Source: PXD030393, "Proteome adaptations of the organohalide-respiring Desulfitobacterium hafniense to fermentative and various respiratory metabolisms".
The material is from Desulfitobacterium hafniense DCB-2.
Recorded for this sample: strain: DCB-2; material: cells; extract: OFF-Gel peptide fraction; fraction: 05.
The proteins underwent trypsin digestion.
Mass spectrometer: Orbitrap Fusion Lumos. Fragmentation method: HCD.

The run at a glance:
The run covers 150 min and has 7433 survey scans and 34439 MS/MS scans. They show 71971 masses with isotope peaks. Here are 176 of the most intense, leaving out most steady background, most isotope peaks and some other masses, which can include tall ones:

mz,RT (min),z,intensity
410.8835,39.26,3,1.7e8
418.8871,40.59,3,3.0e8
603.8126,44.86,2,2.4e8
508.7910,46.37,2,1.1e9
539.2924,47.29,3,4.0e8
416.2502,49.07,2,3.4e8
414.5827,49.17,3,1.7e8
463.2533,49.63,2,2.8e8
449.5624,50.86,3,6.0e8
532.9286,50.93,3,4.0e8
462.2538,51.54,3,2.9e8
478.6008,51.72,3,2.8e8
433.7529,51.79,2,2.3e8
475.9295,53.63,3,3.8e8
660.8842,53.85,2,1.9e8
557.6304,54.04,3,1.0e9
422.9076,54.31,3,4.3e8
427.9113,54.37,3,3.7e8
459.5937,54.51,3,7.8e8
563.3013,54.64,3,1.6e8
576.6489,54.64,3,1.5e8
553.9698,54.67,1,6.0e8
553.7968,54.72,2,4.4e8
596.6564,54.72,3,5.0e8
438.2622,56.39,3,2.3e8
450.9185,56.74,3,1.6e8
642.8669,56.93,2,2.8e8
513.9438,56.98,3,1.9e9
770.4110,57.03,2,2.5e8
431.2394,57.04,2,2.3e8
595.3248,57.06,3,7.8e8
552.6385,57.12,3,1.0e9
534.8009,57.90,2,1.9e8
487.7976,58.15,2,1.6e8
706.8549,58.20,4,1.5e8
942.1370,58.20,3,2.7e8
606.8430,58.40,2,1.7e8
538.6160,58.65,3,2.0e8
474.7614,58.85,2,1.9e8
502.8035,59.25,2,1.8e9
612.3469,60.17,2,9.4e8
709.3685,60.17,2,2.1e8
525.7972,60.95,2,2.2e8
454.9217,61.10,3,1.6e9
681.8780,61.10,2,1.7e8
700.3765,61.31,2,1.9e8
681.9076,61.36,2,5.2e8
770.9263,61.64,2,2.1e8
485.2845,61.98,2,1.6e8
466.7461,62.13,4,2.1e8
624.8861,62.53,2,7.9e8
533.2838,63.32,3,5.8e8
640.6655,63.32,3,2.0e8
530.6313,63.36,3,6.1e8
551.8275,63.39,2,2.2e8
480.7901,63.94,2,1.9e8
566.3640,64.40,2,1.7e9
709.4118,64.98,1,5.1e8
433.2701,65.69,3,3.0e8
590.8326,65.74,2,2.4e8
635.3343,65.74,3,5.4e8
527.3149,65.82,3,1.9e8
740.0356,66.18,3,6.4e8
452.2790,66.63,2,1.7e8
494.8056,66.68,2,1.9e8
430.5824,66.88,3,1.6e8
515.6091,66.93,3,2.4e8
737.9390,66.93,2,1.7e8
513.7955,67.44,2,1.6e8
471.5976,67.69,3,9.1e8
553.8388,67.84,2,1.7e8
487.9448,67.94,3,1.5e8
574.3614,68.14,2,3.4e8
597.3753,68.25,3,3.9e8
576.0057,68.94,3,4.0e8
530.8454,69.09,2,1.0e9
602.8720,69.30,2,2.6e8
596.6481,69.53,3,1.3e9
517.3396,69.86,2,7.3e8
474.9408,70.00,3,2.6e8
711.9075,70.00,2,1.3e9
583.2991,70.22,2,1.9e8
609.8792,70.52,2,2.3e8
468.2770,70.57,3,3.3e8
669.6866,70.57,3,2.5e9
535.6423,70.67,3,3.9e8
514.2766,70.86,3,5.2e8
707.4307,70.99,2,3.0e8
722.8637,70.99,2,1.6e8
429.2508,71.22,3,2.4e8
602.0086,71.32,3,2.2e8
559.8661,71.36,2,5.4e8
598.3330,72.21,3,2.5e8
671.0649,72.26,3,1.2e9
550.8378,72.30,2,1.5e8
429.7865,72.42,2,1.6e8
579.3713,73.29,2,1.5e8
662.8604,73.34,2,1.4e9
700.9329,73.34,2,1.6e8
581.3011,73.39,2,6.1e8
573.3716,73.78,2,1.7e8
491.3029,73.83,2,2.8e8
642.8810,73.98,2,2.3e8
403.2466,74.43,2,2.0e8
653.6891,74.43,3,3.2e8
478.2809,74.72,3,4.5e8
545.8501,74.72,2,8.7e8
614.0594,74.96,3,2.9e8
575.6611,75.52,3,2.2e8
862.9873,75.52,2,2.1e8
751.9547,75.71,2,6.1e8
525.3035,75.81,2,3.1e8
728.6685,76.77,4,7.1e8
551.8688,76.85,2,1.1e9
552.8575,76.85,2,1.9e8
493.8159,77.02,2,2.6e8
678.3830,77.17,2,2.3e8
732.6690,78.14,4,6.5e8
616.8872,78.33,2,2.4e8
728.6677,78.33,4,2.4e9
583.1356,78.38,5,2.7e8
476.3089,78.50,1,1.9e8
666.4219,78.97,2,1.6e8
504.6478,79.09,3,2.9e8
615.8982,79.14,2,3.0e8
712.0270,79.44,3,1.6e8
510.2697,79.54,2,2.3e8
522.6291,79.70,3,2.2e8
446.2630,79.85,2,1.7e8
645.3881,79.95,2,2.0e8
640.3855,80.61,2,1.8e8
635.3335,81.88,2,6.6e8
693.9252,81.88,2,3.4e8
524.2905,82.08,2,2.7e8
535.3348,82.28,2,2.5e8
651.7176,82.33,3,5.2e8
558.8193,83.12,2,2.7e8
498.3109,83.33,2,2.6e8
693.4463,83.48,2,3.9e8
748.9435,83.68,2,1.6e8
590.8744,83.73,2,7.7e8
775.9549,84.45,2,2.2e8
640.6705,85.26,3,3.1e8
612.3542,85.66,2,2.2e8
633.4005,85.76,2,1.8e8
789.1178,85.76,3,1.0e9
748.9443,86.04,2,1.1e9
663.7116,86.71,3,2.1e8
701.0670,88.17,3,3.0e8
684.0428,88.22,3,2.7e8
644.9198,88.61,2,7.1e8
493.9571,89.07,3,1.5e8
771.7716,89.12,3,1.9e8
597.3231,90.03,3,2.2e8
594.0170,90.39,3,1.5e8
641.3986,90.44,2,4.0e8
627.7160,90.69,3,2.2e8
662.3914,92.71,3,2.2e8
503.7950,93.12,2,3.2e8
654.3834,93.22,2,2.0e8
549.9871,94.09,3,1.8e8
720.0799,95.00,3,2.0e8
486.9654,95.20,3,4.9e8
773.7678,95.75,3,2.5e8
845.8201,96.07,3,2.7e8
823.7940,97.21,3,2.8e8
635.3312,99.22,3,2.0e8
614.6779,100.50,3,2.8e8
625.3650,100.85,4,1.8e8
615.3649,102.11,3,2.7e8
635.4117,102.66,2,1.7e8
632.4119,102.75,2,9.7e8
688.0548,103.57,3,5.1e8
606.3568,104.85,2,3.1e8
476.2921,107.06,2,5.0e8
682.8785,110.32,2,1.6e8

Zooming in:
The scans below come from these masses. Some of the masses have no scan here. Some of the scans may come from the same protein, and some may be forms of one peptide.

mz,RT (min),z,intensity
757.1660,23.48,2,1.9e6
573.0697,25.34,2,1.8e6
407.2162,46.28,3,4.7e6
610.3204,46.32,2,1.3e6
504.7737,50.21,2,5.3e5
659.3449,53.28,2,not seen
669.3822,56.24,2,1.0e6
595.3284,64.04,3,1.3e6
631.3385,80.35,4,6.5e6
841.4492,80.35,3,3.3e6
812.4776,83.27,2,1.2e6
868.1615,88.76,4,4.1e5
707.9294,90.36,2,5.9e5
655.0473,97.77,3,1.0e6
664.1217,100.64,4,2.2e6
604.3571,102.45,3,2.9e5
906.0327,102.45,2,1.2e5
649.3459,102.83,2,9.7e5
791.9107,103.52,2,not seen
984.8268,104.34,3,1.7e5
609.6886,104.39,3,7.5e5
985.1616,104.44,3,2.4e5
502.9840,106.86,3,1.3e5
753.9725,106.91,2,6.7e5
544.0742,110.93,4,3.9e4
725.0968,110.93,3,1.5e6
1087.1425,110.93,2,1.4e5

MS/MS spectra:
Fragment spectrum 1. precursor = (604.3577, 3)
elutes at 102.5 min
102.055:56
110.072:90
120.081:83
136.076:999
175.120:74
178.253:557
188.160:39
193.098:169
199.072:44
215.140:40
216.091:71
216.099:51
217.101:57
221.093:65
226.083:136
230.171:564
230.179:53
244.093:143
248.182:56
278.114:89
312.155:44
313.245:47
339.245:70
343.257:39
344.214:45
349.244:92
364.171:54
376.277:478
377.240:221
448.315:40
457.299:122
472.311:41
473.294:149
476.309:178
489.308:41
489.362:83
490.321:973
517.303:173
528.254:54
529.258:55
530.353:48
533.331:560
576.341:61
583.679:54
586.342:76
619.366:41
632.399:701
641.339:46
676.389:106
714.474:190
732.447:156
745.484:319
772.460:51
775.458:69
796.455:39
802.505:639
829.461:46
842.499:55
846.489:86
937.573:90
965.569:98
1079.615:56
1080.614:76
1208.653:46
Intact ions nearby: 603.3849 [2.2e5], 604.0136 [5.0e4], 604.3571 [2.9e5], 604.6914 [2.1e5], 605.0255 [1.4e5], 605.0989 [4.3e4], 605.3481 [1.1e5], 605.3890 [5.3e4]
Labelled peaks:
102.055	immonium E
120.081	immonium F
136.076	immonium Y
193.098	internal GY-CO
216.099	internal NE-CO
221.093	internal GY
226.083	internal NE-H2O
230.171	cleaved tag
244.093	internal NE
278.114	internal YN
349.244	a1+
376.277	y1+
377.240	b1+
448.315	a2+
472.311	y2-H2O+
473.294	y2-NH3+
476.309	b2+
490.321	y2+
533.331	b3+
632.399	b4+
732.447	y4+
745.484	b5+
802.505	b6+
829.461	y5-NH3+
846.489	y5+
937.573	a7+
965.569	b7+
1079.615	b8+
1208.653	b9+
Proposed peptide: [TMT6plex]-FVGVLGYNEINK[TMT6plex] 0.99
Protein: Methyl-accepting chemotaxis sensory transducer with Cache sensor (Dhaf_1328, B8G266)

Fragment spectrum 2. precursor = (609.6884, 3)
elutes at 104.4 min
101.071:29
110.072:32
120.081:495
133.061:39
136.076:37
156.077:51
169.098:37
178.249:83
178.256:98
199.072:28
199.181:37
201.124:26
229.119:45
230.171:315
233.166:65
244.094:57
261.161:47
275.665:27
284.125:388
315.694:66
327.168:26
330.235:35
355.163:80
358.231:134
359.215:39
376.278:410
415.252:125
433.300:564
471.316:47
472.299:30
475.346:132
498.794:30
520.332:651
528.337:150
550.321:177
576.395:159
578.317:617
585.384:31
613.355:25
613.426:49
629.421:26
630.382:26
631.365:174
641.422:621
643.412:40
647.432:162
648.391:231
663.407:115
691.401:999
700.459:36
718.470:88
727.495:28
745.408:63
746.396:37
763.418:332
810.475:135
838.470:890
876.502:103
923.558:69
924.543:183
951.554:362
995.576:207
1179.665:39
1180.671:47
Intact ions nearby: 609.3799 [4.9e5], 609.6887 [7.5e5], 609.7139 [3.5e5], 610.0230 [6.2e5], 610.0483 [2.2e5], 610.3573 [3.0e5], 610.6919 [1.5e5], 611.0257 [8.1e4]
Labelled peaks:
101.071	immonium Q
120.081	immonium F
136.076	immonium Y
201.124	internal LD-CO
229.119	internal LD
230.171	cleaved tag
233.166	internal IF-CO
244.094	internal DQ
261.161	internal IF
315.694	y4-H2O++
330.235	a1+
358.231	b1+
376.278	y1+
415.252	b2+
433.300	y2+
520.332	y3+
550.321	a3+
578.317	b3+
630.382	y4-H2O+
631.365	y4-NH3+
648.391	y4+
663.407	a4+
691.401	b4+
745.408	y5-H2O+
746.396	y5-NH3+
763.418	y5+
810.475	a5+
838.470	b5+
876.502	y6+
923.558	a6+
951.554	b6+
1179.665	b8+
1180.671	b8+ isotope
Proposed peptide: [TMT6plex]-QGYIFLLDQSGK[TMT6plex] 0.99
Protein: Methyl-accepting chemotaxis sensory transducer with Cache sensor (Dhaf_1328, B8G266)

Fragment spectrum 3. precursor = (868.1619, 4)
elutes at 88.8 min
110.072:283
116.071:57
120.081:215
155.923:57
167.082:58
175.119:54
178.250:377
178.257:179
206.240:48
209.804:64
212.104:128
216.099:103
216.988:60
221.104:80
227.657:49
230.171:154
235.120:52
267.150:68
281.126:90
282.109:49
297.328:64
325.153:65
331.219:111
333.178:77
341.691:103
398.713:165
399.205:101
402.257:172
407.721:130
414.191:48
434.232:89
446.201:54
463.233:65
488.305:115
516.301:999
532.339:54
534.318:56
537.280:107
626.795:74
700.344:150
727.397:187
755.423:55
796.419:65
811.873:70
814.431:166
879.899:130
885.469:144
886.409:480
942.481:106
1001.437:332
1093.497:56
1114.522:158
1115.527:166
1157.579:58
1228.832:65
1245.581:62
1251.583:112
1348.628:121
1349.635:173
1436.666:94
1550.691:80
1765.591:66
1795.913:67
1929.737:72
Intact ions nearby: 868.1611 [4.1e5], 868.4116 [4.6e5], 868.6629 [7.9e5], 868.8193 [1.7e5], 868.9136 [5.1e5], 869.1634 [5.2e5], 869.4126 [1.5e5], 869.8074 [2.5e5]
Labelled peaks:
110.072	immonium H
120.081	immonium F
175.119	y1+
212.104	internal NP
216.099	internal SQ
230.171	cleaved tag
235.120	internal PH
331.219	b1+
402.257	b2+
463.233	internal PHLD
488.305	a3+
516.301	b3+
537.280	y5+
700.344	y6+
727.397	b5+
796.419	b6-H2O+
814.431	b6+
879.899	y16++
885.469	b7+
886.409	y8+
942.481	b8+
1001.437	y9+
1114.522	y10+
1115.527	y10+ isotope
1157.579	b10+
1251.583	y11+
1348.628	y12+
1349.635	y12+ isotope
1550.691	y14+
Proposed peptide: [TMT6plex]-TANPNSAGSQFFLM[Oxidation]HADSPHLDGQ[Deamidated]YASFGR 0.95
Protein: Peptidyl-prolyl cis-trans isomerase (Dhaf_2997, B8FYU7)

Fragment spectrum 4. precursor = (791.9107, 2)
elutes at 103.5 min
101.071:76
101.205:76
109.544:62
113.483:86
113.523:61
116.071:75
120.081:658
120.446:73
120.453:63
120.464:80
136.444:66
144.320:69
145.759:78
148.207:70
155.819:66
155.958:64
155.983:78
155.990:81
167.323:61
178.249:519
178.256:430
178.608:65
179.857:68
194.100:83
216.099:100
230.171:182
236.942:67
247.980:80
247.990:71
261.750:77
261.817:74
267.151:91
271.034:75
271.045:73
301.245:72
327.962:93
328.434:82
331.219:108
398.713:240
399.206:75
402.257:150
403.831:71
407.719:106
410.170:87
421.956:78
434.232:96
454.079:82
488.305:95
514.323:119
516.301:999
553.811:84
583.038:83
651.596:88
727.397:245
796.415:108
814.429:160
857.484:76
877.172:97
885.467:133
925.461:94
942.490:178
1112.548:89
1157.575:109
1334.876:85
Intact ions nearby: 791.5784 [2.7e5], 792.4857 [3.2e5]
Compared with scan 3, this peptide measures about 1886.81 Da lighter. Shared peaks include that scan's b1+, b2+, b3+, b5+, b6+, b7+, b8+ and b10+.
Labelled peaks:
101.071	immonium Q
120.081	immonium F
216.099	internal SAG
230.171	cleaved tag
331.219	b1+
402.257	b2+
488.305	a3+
516.301	b3+
727.397	b5+
796.415	b6-H2O+
814.429	b6+
885.467	b7+
925.461	b8-NH3+
942.490	b8+
1157.575	b10+
Proposed peptide: [TMT6plex]-TANPNSAGSQFFL 0.99
Protein: Peptidyl-prolyl cis-trans isomerase (Dhaf_2997, B8FYU7)

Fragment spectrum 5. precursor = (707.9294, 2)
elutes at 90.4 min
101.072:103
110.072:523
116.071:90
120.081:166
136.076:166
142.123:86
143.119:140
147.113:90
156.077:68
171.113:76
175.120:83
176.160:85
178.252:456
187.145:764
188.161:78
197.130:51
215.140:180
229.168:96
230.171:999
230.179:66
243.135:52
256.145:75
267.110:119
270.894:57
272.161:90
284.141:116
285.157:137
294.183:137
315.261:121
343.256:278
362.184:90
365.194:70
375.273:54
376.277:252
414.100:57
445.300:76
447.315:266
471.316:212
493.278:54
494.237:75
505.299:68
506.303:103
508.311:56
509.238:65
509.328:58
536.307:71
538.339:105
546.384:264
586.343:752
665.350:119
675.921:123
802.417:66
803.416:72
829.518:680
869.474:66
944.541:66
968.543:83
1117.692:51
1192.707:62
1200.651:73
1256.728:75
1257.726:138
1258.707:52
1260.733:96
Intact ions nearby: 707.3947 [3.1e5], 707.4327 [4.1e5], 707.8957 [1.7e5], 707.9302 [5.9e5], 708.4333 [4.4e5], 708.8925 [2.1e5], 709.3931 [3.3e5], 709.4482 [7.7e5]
Labelled peaks:
101.072	immonium Q
230.171	cleaved tag
315.261	a1+
343.256	b1+
376.277	y1+
447.315	y2+
471.316	b2+
546.384	y3+
586.343	b3+
829.518	y5+
869.474	b5+
944.541	y6+
968.543	b6+
Proposed peptide: [TMT6plex]-LQDPWVAK[TMT6plex] 0.99
Protein: Alanine racemase (Dhaf_4842, B8FZ85)

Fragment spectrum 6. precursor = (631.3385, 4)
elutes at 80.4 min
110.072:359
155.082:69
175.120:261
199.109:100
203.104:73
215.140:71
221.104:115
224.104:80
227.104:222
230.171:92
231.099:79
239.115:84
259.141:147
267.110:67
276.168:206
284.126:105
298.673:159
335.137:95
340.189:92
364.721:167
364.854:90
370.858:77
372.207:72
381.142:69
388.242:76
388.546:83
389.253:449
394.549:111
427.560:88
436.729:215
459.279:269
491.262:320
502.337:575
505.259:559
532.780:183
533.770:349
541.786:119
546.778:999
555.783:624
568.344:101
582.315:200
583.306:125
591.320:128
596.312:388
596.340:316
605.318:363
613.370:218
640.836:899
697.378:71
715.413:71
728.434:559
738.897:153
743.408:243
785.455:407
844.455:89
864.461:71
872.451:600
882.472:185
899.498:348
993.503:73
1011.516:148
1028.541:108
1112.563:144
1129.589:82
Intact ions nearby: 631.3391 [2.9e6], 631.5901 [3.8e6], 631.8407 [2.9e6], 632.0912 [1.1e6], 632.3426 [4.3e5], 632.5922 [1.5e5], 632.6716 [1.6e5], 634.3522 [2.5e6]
Labelled peaks:
110.072	immonium H
155.082	internal GP
175.120	y1+
199.109	internal PE-CO
203.104	internal TE-CO
215.140	internal IT
221.104	internal HT-H2O
227.104	internal PE
230.171	cleaved tag
231.099	internal TE
239.115	internal HT
259.141	y2-NH3+
267.110	internal EH
276.168	y2+
284.126	internal GPE
298.673	b4++
340.189	internal PEI
364.721	y6++
370.858	b8+++
372.207	b5++
388.242	b2+
389.253	y3+
427.560	b10+++
436.729	b6++
459.279	b3+
502.337	y4+
505.259	b7++
546.778	b8-H2O++
555.783	b8++
568.344	a4+
596.312	b9-H2O++
596.340	b4+
605.318	b9++
613.370	y5-H2O+
640.836	b10++
697.378	b11++
715.413	a5+
728.434	y6+
738.897	b12-H2O++
743.408	b5+
785.455	y7+
844.455	a6+
872.451	b6+
882.472	y8-NH3+
899.498	y8+
1011.516	y9-NH3+
1028.541	y9+
1112.563	y10-NH3+
1129.589	y10+
Proposed peptide: [TMT6plex]-ASAHFEHTVAITENGPEILTR 0.99
Protein: Methionine aminopeptidase (map, B8G1Y8)

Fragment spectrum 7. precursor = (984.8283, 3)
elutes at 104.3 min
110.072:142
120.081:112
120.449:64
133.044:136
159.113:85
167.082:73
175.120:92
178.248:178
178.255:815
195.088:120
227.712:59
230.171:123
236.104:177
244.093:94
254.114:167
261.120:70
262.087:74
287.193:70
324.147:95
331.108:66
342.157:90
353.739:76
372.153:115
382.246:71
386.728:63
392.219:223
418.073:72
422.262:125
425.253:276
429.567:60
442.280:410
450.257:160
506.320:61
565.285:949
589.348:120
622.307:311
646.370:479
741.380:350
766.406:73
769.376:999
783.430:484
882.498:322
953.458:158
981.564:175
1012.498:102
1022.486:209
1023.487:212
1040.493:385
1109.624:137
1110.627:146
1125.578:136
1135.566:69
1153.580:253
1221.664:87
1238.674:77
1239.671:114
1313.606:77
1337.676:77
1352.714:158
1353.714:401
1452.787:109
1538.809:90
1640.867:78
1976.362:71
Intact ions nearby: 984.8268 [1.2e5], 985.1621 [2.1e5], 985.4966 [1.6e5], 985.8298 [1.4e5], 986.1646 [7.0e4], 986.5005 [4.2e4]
Labelled peaks:
110.072	immonium H
120.081	immonium F
133.044	immonium C(cam)
175.120	y1+
195.088	internal HG
230.171	cleaved tag
244.093	internal NE
262.087	internal C[Carbamidomethyl]T
287.193	b1+
342.157	internal HGF
372.153	internal NEQ
392.219	y7++
422.262	a2+
425.253	y4-NH3+
442.280	y4+
450.257	b2+
565.285	b3+
589.348	y5+
622.307	b4+
646.370	y6+
741.380	a5+
766.406	y7-NH3+
769.376	b5+
783.430	y7+
882.498	y8+
953.458	b7+
981.564	y9+
1012.498	a8+
1022.486	b8-H2O+
1023.487	b8-H2O+ isotope
1040.493	b8+
1109.624	y10+
1110.627	y10+ isotope
1125.578	a9+
1135.566	b9-H2O+
1153.580	b9+
1238.674	y11+
1239.671	y11+ isotope
1313.606	b10+
1352.714	y12+
1538.809	y14+
Proposed peptide: [TMT6plex]-GYN[Deamidated]GFPSSLC[Carbamidomethyl]TSVNEQVVHGFPGLR 0.99
Protein: Methionine aminopeptidase (map, B8G1Y8)

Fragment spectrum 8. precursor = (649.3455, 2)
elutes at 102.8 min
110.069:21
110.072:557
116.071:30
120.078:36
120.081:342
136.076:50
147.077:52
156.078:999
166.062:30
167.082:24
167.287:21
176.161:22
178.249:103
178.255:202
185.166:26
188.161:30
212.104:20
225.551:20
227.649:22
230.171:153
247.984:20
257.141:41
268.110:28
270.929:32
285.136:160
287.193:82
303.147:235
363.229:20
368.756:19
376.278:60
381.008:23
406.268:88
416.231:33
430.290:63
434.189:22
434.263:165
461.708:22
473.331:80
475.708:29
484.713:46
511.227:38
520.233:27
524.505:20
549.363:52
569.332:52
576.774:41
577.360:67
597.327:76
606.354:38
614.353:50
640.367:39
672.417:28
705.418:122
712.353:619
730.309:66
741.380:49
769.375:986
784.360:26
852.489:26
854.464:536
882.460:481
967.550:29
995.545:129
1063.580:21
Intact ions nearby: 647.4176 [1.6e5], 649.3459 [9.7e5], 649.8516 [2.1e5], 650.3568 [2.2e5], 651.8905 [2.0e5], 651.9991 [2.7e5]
Labelled peaks:
110.072	immonium H
120.081	immonium F
136.076	immonium Y
156.078	y1+
230.171	cleaved tag
285.136	y2-H2O+
287.193	b1+
303.147	y2+
406.268	a2+
416.231	y3+
434.263	b2+
569.332	a3+
597.327	b3+
712.353	b4+
741.380	a5+
769.375	b5+
854.464	a6+
882.460	b6+
967.550	a7+
995.545	b7+
Proposed peptide: [TMT6plex]-GFYDGIIFH 0.99
Protein: Peptidyl-prolyl cis-trans isomerase (Dhaf_2997, B8FYU7)

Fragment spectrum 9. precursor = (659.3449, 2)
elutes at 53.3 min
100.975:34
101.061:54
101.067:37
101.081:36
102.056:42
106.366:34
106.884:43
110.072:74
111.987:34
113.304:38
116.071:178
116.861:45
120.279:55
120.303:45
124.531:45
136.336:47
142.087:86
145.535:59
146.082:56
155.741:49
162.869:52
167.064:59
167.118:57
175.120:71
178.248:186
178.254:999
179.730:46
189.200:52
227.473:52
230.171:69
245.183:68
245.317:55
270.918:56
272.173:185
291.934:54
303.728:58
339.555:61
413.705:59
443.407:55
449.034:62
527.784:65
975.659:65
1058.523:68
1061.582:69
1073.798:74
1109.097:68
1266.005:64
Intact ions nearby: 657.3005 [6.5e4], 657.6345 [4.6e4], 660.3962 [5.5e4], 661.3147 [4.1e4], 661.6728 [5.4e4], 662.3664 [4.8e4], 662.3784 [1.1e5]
Labelled peaks: -
Proposed peptide: no confident match

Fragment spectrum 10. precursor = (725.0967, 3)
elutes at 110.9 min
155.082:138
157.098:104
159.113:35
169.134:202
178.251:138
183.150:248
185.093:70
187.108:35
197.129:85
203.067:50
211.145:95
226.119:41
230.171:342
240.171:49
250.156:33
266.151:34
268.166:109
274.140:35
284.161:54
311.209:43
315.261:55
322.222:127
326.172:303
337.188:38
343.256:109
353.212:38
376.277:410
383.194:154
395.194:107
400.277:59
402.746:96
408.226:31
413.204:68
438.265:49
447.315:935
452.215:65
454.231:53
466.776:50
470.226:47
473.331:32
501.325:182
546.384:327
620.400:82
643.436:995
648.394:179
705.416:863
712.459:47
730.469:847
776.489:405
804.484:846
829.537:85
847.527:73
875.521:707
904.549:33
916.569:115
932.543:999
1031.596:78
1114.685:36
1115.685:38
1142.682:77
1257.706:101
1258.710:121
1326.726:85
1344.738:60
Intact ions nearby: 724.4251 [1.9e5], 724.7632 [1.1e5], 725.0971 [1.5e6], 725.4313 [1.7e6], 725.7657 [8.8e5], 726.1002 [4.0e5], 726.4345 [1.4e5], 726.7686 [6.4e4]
Labelled peaks:
155.082	internal GP
157.098	internal GV
159.113	internal SV-CO
169.134	internal PV-CO
183.150	internal PL-CO
185.093	internal SP
187.108	internal SV
197.129	internal PV
203.067	internal DS
211.145	internal PL
226.119	internal AGP
230.171	cleaved tag
266.151	internal VSP-H2O
268.166	internal GPL
274.140	internal SVS
284.161	internal VSP
315.261	a1+
322.222	y4++
326.172	internal PLD
343.256	b1+
376.277	y1+
383.194	internal GPLD
400.277	b2+
413.204	internal PLDS
447.315	y2+
473.331	a3+
501.325	b3+
546.384	y3+
620.400	a4+
643.436	y4+
648.394	b4+
705.416	b5+
712.459	y5-H2O+
730.469	y5+
776.489	a6+
804.484	b6+
829.537	y6+
847.527	a7+
875.521	b7+
904.549	a8+
916.569	y7+
932.543	b8+
1031.596	y8+
1114.685	a10+
1115.685	a10+ isotope
1142.682	b10+
1257.706	b11+
1258.710	b11+ isotope
1326.726	b12-H2O+
1344.738	b12+
Proposed peptide: [TMT6plex]-LGTFGVAGPLDSVSPVAK[TMT6plex] 0.99
Protein: Methyl-accepting chemotaxis sensory transducer (Dhaf_4040, B8FT34)

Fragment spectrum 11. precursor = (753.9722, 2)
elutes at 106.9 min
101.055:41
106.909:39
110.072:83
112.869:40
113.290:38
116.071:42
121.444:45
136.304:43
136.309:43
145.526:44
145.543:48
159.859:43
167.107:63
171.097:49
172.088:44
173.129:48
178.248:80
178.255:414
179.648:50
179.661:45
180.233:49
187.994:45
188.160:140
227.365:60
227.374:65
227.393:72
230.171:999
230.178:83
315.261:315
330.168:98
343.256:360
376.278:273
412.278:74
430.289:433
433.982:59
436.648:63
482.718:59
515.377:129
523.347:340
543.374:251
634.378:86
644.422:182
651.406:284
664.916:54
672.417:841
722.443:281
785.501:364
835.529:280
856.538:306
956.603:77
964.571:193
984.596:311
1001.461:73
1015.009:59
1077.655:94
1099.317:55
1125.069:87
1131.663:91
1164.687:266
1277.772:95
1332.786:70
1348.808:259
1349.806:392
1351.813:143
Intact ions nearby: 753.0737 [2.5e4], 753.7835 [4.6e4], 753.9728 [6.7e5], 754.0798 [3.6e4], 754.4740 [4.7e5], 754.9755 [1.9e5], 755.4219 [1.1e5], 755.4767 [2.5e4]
Labelled peaks:
230.171	cleaved tag
315.261	a1+
330.168	internal SLE
343.256	b1+
376.278	y1+
412.278	b2-H2O+
430.289	b2+
515.377	a3+
523.347	y2+
543.374	b3+
634.378	y3-NH3+
644.422	a4+
651.406	y3+
672.417	b4+
722.443	y4+
785.501	b5+
835.529	y5+
856.538	b6+
956.603	a7+
964.571	y6+
984.596	b7+
1077.655	y7+
1131.663	b8+
1164.687	y8+
Proposed peptide: [TMT6plex]-LSLEIAQFK[TMT6plex] 0.99
Protein: Methyl-accepting chemotaxis sensory transducer with Cache sensor (Dhaf_1328, B8G266)

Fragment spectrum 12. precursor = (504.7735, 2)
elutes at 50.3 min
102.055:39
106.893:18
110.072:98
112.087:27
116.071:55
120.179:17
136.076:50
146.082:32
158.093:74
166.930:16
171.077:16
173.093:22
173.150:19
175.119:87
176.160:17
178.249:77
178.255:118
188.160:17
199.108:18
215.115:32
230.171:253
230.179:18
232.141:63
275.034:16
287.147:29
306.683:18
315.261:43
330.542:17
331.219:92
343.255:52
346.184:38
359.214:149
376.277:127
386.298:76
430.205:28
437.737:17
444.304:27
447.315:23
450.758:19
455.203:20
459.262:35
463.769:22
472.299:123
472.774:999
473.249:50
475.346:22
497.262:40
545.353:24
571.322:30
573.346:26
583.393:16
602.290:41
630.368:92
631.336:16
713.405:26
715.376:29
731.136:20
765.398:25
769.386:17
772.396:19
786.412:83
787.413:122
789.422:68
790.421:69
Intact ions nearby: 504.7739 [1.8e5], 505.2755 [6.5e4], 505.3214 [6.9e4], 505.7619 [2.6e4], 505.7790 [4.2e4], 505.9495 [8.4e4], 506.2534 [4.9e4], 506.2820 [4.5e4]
Labelled peaks:
102.055	immonium E
112.087	immonium R-NH3
158.093	y1-NH3+
175.119	y1+
215.115	y2-NH3+
230.171	cleaved tag
232.141	y2+
315.261	a1+
343.255	b1+
444.304	a2+
472.299	b2+
472.774	parent-CH4SO++
473.249	y5-CH4SO+
545.353	a3+
573.346	b3+
602.290	y6-CH4SO+
630.368	b4+
713.405	b5-CH4SO+
Proposed peptide: [TMT6plex]-LETGM[Oxidation]GR 0.85
Protein: Alanine racemase (Dhaf_4842, B8FZ85)

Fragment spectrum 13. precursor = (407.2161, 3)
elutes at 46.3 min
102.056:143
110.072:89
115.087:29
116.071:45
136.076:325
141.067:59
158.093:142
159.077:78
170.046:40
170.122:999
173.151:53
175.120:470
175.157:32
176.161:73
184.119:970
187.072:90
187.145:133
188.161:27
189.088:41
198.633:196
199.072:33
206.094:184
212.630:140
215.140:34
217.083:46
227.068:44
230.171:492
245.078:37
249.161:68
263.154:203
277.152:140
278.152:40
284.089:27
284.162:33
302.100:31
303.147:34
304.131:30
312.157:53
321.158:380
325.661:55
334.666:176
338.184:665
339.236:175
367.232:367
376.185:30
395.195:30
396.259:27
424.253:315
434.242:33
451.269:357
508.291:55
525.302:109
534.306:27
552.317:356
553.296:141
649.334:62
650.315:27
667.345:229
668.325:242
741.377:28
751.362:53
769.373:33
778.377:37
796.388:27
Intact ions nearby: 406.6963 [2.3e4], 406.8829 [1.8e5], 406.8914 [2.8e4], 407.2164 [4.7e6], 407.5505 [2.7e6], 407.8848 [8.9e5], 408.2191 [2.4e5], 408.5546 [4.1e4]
Labelled peaks:
102.056	immonium E
110.072	immonium H
136.076	immonium Y
158.093	y1-NH3+
159.077	internal GE-CO
175.120	y1+
184.119	b1++
187.072	internal GE
187.145	internal TI-CO
189.088	internal DT-CO
199.072	internal DT-H2O
212.630	b2++
215.140	internal TI
217.083	internal DT
227.068	internal ED-H2O
230.171	cleaved tag
245.078	internal ED
277.152	b3++
284.089	internal GED-H2O
302.100	internal GED
321.158	y2-NH3+
325.661	b4-H2O++
334.666	b4++
338.184	y2+
339.236	a1+
367.232	b1+
376.185	b5-H2O++
396.259	a2+
424.253	b2+
434.242	y3-NH3+
451.269	y3+
525.302	a3+
534.306	y4-H2O+
552.317	y4+
553.296	b3+
649.334	y5-H2O+
650.315	b4-H2O+
667.345	y5+
668.325	b4+
741.377	a5+
751.362	b5-H2O+
769.373	b5+
778.377	y6-H2O+
796.388	y6+
Proposed peptide: [TMT6plex]-HGEDTIYR 0.99
Protein: Transcriptional regulator, MarR family (Dhaf_1292, B8G230)

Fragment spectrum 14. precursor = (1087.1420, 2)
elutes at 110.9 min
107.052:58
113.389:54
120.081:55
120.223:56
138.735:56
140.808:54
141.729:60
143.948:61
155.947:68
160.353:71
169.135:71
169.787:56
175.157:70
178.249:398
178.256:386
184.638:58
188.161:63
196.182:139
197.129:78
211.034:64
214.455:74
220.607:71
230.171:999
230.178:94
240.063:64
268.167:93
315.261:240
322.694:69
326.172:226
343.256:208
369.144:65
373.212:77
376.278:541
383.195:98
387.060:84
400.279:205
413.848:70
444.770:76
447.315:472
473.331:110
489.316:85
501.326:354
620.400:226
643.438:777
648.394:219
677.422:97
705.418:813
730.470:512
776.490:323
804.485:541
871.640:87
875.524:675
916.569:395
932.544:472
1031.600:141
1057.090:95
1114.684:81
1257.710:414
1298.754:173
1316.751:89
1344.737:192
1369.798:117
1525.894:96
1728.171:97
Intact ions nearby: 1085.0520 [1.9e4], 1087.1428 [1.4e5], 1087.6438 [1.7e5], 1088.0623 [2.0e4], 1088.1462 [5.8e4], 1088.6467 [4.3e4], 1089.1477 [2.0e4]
Same neutral mass as scan 10, in a different charge state and at about the same time. The peaks in common include that scan's b11+, b12+, y1+, y2+, y4+, y5+, y7+ and y8+.
Labelled peaks:
120.081	immonium F
169.135	internal PV-CO
197.129	internal PV
230.171	cleaved tag
268.167	internal GPL
315.261	a1+
326.172	internal PLD
343.256	b1+
376.278	y1+
383.195	internal GPLD
400.279	b2+
447.315	y2+
473.331	a3+
501.326	b3+
620.400	a4+
643.438	y4+
648.394	b4+
677.422	a5+
705.418	b5+
730.470	y5+
776.490	a6+
804.485	b6+
875.524	b7+
916.569	y7+
932.544	b8+
1031.600	y8+
1257.710	b11+
1298.754	y11+
1316.751	a12+
1344.737	b12+
1369.798	y12+
1525.894	y14+
Proposed peptide: [TMT6plex]-LGTFGVAGPLDSVSPVAK[TMT6plex] 0.99
Protein: Methyl-accepting chemotaxis sensory transducer (Dhaf_4040, B8FT34)

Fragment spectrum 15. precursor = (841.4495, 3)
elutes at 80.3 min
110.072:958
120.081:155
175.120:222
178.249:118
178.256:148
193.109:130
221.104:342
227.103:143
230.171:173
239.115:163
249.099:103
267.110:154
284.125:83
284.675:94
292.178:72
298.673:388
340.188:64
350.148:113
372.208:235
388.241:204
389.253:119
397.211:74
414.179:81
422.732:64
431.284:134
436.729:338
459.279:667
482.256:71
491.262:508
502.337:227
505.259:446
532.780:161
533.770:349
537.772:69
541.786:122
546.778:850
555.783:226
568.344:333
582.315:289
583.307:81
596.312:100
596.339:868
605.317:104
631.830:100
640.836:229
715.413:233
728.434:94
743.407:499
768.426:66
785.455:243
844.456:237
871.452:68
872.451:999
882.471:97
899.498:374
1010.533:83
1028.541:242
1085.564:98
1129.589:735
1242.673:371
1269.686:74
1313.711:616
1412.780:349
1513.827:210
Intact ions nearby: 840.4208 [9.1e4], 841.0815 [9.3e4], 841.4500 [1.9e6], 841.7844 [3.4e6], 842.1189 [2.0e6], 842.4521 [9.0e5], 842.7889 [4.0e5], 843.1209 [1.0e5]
Same neutral mass as scan 6, in a different charge state and at about the same time. Shared peaks include that scan's y1+, y3+, y4+, y6+, y7+, y8+, y9+ and y10+.
Labelled peaks:
110.072	immonium H
120.081	immonium F
175.120	y1+
221.104	internal HT-H2O
227.103	internal PE
230.171	cleaved tag
239.115	internal HT
249.099	internal EH-H2O
267.110	internal EH
284.125	internal GPE
298.673	b4++
340.188	internal PEI
372.208	b5++
388.241	b2+
389.253	y3+
397.211	internal GPEI
414.179	internal HFE
431.284	a3+
436.729	b6++
459.279	b3+
502.337	y4+
505.259	b7++
546.778	b8-H2O++
555.783	b8++
568.344	a4+
596.312	b9-H2O++
596.339	b4+
605.317	b9++
631.830	b10-H2O++
640.836	b10++
715.413	a5+
728.434	y6+
743.407	b5+
768.426	y7-NH3+
785.455	y7+
844.456	a6+
872.451	b6+
882.471	y8-NH3+
899.498	y8+
1010.533	y9-H2O+
1028.541	y9+
1129.589	y10+
1242.673	y11+
1313.711	y12+
1412.780	y13+
1513.827	y14+
Proposed peptide: [TMT6plex]-ASAHFEHTVAITENGPEILTR 0.99
Protein: Methionine aminopeptidase (map, B8G1Y8)

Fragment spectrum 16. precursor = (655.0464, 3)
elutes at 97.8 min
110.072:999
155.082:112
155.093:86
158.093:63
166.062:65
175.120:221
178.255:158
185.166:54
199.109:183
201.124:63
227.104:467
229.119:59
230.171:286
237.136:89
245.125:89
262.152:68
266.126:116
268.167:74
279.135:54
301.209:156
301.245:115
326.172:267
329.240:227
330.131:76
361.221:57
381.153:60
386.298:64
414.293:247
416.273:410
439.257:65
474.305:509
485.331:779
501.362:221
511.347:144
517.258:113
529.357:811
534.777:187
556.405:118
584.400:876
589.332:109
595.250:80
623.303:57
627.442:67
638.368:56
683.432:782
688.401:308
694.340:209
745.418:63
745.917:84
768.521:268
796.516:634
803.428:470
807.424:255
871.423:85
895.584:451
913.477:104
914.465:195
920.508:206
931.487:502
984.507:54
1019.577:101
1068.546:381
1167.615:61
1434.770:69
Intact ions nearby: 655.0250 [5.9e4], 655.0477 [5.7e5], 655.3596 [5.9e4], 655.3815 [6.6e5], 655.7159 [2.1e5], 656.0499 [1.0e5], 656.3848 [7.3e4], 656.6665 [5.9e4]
Labelled peaks:
110.072	immonium H
155.082	internal PG
158.093	y1-NH3+
175.120	y1+
201.124	internal SI
229.119	internal DL
230.171	cleaved tag
237.136	internal VH
245.125	y2-NH3+
262.152	y2+
266.126	internal HQ
268.167	internal IPG
301.245	a1+
329.240	b1+
330.131	internal DVD
361.221	y3+
381.153	internal HQD
416.273	b2+
474.305	y4+
501.362	a3+
511.347	b3-H2O+
529.357	b3+
534.777	y9++
589.332	y5+
638.368	b10++
683.432	b5+
688.401	y6+
745.418	b12++
745.917	b12++ isotope
768.521	a6+
796.516	b6+
803.428	y7+
895.584	b7+
913.477	y8-H2O+
914.465	y8-NH3+
931.487	y8+
1068.546	y9+
1167.615	y10+
1434.770	y13+
Proposed peptide: [TMT6plex]-VSIPGLVHQDVDLVSR 0.99
Protein: Ribonuclease, Rne/Rng family (Dhaf_4339, B8FUS4)

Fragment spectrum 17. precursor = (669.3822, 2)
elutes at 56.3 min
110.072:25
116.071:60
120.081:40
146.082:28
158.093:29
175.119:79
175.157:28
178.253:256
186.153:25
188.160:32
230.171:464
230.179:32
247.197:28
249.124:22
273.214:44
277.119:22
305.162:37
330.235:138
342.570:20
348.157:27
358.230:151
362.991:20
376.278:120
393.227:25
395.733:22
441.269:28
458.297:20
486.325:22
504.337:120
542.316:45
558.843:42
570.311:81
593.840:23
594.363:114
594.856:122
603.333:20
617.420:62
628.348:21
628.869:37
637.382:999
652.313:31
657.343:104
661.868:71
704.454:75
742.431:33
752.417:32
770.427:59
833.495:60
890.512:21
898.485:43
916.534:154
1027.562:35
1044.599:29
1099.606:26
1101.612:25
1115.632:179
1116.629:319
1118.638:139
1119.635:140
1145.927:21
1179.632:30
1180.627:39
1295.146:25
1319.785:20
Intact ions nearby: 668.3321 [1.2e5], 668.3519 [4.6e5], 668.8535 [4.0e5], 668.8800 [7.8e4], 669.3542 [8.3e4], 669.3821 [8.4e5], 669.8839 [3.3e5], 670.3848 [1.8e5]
Labelled peaks:
230.171	cleaved tag
330.235	a1+
358.230	b1+
376.278	y1+
441.269	b2-CH4SO+
486.325	y2-H2O+
504.337	y2+
570.311	b3-CH4SO+
617.420	y3+
637.382	parent-CH4SO++
657.343	b4-CH4SO+
704.454	y4+
770.427	b5-CH4SO+
833.495	y5+
898.485	b6-CH4SO+
916.534	y6-CH4SO+
Proposed peptide: [TMT6plex]-QM[Oxidation]ESIQK[TMT6plex] 0.90
Protein: Methyl-accepting chemotaxis sensory transducer with Cache sensor (Dhaf_0079, B8FY43)

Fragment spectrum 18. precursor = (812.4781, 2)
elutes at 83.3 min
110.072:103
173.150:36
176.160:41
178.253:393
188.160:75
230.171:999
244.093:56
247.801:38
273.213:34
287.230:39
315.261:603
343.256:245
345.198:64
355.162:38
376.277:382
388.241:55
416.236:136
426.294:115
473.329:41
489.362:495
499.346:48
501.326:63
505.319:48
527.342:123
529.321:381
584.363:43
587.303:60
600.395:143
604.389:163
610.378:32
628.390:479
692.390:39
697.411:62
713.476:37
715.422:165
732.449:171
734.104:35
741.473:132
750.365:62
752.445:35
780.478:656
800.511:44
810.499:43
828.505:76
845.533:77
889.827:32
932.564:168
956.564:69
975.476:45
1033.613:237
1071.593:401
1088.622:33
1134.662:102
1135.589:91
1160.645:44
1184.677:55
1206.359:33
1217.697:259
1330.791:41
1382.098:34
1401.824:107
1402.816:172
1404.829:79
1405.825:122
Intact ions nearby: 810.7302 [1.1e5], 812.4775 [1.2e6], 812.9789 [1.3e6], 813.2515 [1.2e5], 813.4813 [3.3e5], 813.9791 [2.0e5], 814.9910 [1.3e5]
Labelled peaks:
230.171	cleaved tag
315.261	a1+
343.256	b1+
376.277	y1+
426.294	b2-CH4SO+
489.362	y2+
527.342	b3-CH4SO+
604.389	y3+
628.390	b4-CH4SO+
692.390	b4+
715.422	y4-NH3+
732.449	y4+
780.478	parent-CH4SO++
828.505	y5-NH3+
845.533	y5+
932.564	y6+
956.564	b7-CH4SO+
1033.613	y7+
1071.593	b8-CH4SO+
1134.662	y8+
1135.589	b8+
1184.677	b9-CH4SO+
1217.697	y9-CH4SO+
Proposed peptide: [TMT6plex]-IM[Oxidation]TTSIQDIK[TMT6plex] 0.99
Protein: Methyl-accepting chemotaxis sensory transducer (Dhaf_4040, B8FT34)

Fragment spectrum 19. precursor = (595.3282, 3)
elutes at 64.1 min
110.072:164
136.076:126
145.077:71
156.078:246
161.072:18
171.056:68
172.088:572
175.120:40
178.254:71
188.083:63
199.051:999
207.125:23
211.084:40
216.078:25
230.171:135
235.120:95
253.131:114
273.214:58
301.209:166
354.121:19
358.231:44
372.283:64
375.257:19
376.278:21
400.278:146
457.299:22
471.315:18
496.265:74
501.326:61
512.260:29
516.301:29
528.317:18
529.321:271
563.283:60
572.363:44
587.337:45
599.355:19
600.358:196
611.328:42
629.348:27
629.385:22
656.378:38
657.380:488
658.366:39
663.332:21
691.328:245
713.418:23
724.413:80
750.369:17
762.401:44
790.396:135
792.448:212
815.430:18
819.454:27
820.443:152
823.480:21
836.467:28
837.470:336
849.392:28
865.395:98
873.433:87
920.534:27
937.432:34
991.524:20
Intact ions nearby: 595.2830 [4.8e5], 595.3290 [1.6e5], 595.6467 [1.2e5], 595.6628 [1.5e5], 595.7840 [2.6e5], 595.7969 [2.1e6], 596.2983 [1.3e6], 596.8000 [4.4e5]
Labelled peaks:
175.120	y1+
230.171	cleaved tag
358.231	b1+
457.299	b2+
658.366	y6+
713.418	b5+
Proposed peptide: [TMT6plex]-QVAQGANEVAQGNLR 0.90
Protein: Methyl-accepting chemotaxis sensory transducer with Cache sensor (Dhaf_0079, B8FY43)

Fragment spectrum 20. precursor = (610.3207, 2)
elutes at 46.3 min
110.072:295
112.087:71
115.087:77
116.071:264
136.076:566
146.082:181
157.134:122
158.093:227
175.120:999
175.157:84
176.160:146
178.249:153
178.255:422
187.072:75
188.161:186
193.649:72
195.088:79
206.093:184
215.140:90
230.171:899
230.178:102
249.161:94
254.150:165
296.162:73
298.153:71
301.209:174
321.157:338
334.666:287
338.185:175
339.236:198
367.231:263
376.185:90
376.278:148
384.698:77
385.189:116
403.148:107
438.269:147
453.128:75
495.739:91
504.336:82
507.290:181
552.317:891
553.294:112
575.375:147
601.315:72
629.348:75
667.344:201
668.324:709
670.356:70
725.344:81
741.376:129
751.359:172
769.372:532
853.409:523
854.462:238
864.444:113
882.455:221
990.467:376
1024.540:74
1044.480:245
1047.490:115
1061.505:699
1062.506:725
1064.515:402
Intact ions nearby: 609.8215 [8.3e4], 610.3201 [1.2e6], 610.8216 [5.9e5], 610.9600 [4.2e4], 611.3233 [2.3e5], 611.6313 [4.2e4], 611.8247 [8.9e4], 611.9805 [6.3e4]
Same neutral mass as scan 13, in a different charge state and at about the same time. Recurring here: that scan's b3+, b4+, b4++, b5+, y1+, y2+, y4+ and y5+.
Labelled peaks:
110.072	immonium H
112.087	immonium R-NH3
136.076	immonium Y
158.093	y1-NH3+
175.120	y1+
187.072	internal GE
215.140	internal TI
230.171	cleaved tag
321.157	y2-NH3+
334.666	b4++
338.185	y2+
339.236	a1+
367.231	b1+
376.185	b5-H2O++
385.189	b5++
403.148	internal GEDT
552.317	y4+
553.294	b3+
601.315	parent-H2O++
667.344	y5+
668.324	b4+
741.376	a5+
751.359	b5-H2O+
769.372	b5+
853.409	y7+
854.462	a6+
864.444	b6-H2O+
882.455	b6+
Proposed peptide: [TMT6plex]-HGEDTIYR 0.99
Protein: Transcriptional regulator, MarR family (Dhaf_1292, B8G230)

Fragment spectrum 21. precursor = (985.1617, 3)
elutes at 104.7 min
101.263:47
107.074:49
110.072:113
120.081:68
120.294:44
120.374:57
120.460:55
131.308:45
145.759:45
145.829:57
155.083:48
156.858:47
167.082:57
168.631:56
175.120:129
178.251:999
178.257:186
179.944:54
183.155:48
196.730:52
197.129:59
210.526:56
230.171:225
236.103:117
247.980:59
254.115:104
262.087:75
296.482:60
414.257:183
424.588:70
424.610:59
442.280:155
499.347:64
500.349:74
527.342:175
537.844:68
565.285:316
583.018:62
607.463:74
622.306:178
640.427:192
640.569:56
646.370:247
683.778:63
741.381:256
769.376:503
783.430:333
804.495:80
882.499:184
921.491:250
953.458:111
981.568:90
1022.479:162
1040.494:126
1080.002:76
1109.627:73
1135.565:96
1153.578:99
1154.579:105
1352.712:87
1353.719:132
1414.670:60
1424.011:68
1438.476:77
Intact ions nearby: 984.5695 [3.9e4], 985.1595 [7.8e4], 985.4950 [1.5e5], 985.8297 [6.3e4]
Labelled peaks:
110.072	immonium H
120.081	immonium F
175.120	y1+
230.171	cleaved tag
442.280	y4+
565.285	b3+
622.306	b4+
646.370	y6+
741.381	a5+
769.376	b5+
783.430	y7+
882.499	y8+
953.458	b7+
981.568	y9+
1022.479	b8-H2O+
1040.494	b8+
1109.627	y10+
1135.565	b9-H2O+
1153.578	b9+
1154.579	b9+ isotope
1352.712	y12+
1353.719	y12+ isotope
1414.670	b11+
Proposed peptide: [TMT6plex]-GYN[Deamidated]GFPSSLC[Carbamidomethyl]TSVNEQVVHGFPGLR as its M+1 isotope 0.90
Protein: Methionine aminopeptidase (map, B8G1Y8)

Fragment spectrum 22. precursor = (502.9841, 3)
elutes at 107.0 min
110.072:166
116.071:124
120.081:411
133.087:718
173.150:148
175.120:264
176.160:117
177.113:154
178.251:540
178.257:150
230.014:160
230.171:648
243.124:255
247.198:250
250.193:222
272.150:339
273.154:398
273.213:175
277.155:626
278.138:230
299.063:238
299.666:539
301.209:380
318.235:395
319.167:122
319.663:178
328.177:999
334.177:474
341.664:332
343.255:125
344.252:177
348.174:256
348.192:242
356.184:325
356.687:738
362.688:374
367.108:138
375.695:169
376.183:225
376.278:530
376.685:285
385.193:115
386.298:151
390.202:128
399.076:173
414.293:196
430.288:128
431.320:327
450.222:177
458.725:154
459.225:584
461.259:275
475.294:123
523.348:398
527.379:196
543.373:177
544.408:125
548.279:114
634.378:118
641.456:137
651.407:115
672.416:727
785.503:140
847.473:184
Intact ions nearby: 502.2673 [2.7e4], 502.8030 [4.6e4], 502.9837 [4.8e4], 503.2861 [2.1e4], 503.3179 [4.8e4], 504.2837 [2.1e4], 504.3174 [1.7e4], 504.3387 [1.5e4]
The same neutral mass as scan 11, in a different charge state and at about the same time. The peaks in common include scan 11's b1+, b2+, b3+, b4+, b5+, y1+, y2+ and y3+.
Labelled peaks:
120.081	immonium F
230.171	cleaved tag
343.255	b1+
376.278	y1+
430.288	b2+
523.348	y2+
543.373	b3+
634.378	y3-NH3+
651.407	y3+
672.416	b4+
785.503	b5+
Proposed peptide: [TMT6plex]-LSLEIAQFK[TMT6plex] 0.99
Protein: Methyl-accepting chemotaxis sensory transducer with Cache sensor (Dhaf_1328, B8G266)

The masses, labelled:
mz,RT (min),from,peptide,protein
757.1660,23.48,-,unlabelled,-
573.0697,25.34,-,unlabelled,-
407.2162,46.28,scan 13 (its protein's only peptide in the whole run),[TMT6plex]-HGEDTIYR,"Transcriptional regulator, MarR family (B8G230) (rests on one peptide)"
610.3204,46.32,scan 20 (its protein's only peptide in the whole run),[TMT6plex]-HGEDTIYR,"Transcriptional regulator, MarR family (B8G230) (rests on one peptide)"
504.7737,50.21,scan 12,[TMT6plex]-LETGM[Oxidation]GR,Alanine racemase (B8FZ85)
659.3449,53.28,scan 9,unlabelled,-
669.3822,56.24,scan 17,[TMT6plex]-QM[Oxidation]ESIQK[TMT6plex],Methyl-accepting chemotaxis sensory transducer with Cache sensor (B8FY43)
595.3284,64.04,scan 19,[TMT6plex]-QVAQGANEVAQGNLR,Methyl-accepting chemotaxis sensory transducer with Cache sensor (B8FY43)
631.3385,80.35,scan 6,[TMT6plex]-ASAHFEHTVAITENGPEILTR,map
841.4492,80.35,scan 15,[TMT6plex]-ASAHFEHTVAITENGPEILTR,map
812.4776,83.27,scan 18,[TMT6plex]-IM[Oxidation]TTSIQDIK[TMT6plex],Methyl-accepting chemotaxis sensory transducer (B8FT34)
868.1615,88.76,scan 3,[TMT6plex]-TANPNSAGSQFFLM[Oxidation]HADSPHLDGQ[Deamidated]YASFGR,Peptidyl-prolyl cis-trans isomerase (B8FYU7)
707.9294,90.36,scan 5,[TMT6plex]-LQDPWVAK[TMT6plex],Alanine racemase (B8FZ85)
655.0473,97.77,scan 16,[TMT6plex]-VSIPGLVHQDVDLVSR,"Ribonuclease, Rne/Rng family (B8FUS4)"
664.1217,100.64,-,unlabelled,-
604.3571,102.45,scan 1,[TMT6plex]-FVGVLGYNEINK[TMT6plex],Methyl-accepting chemotaxis sensory transducer with Cache sensor (B8G266)
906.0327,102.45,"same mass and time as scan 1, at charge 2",[TMT6plex]-FVGVLGYNEINK[TMT6plex],Methyl-accepting chemotaxis sensory transducer with Cache sensor (B8G266)
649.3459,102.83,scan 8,[TMT6plex]-GFYDGIIFH,Peptidyl-prolyl cis-trans isomerase (B8FYU7)
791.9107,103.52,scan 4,[TMT6plex]-TANPNSAGSQFFL,Peptidyl-prolyl cis-trans isomerase (B8FYU7)
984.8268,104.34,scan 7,[TMT6plex]-GYN[Deamidated]GFPSSLC[Carbamidomethyl]TSVNEQVVHGFPGLR,map
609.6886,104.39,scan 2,[TMT6plex]-QGYIFLLDQSGK[TMT6plex],Methyl-accepting chemotaxis sensory transducer with Cache sensor (B8G266)
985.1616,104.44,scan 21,[TMT6plex]-GYN[Deamidated]GFPSSLC[Carbamidomethyl]TSVNEQVVHGFPGLR as its M+1 isotope,map
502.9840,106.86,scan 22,[TMT6plex]-LSLEIAQFK[TMT6plex],Methyl-accepting chemotaxis sensory transducer with Cache sensor (B8G266)
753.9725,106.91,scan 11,[TMT6plex]-LSLEIAQFK[TMT6plex],Methyl-accepting chemotaxis sensory transducer with Cache sensor (B8G266)
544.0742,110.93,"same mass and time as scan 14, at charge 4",[TMT6plex]-LGTFGVAGPLDSVSPVAK[TMT6plex],Methyl-accepting chemotaxis sensory transducer (B8FT34)
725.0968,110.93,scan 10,[TMT6plex]-LGTFGVAGPLDSVSPVAK[TMT6plex],Methyl-accepting chemotaxis sensory transducer (B8FT34)
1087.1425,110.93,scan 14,[TMT6plex]-LGTFGVAGPLDSVSPVAK[TMT6plex],Methyl-accepting chemotaxis sensory transducer (B8FT34)

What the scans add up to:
- Scans 1, 2, 11 and 22: 3 peptides of Methyl-accepting chemotaxis sensory transducer with Cache sensor (Dhaf_1328, B8G266). These scans cover residues 197-208, 261-272 and 649-657 of its 658 residues.
- Scans 3, 4 and 8: 3 peptides of Peptidyl-prolyl cis-trans isomerase (Dhaf_2997, B8FYU7). These scans cover residues 46-54 and 104-133 of its 169 residues.
- Scans 5 and 12: 2 peptides of Alanine racemase (Dhaf_4842, B8FZ85). These scans cover residues 127-133 and 238-245 of its 394 residues.
- Scans 6, 7, 15 and 21: 2 peptides of Methionine aminopeptidase (map, B8G1Y8). These scans cover residues 59-83 and 227-247 of its 248 residues.
- Scans 10, 14 and 18: 2 peptides of Methyl-accepting chemotaxis sensory transducer (Dhaf_4040, B8FT34). These scans cover residues 51-60 and 88-105 of its 285 residues.
- Scans 17 and 19: 2 peptides of Methyl-accepting chemotaxis sensory transducer with Cache sensor (Dhaf_0079, B8FY43). These scans cover residues 238-252 and 379-385 of its 588 residues.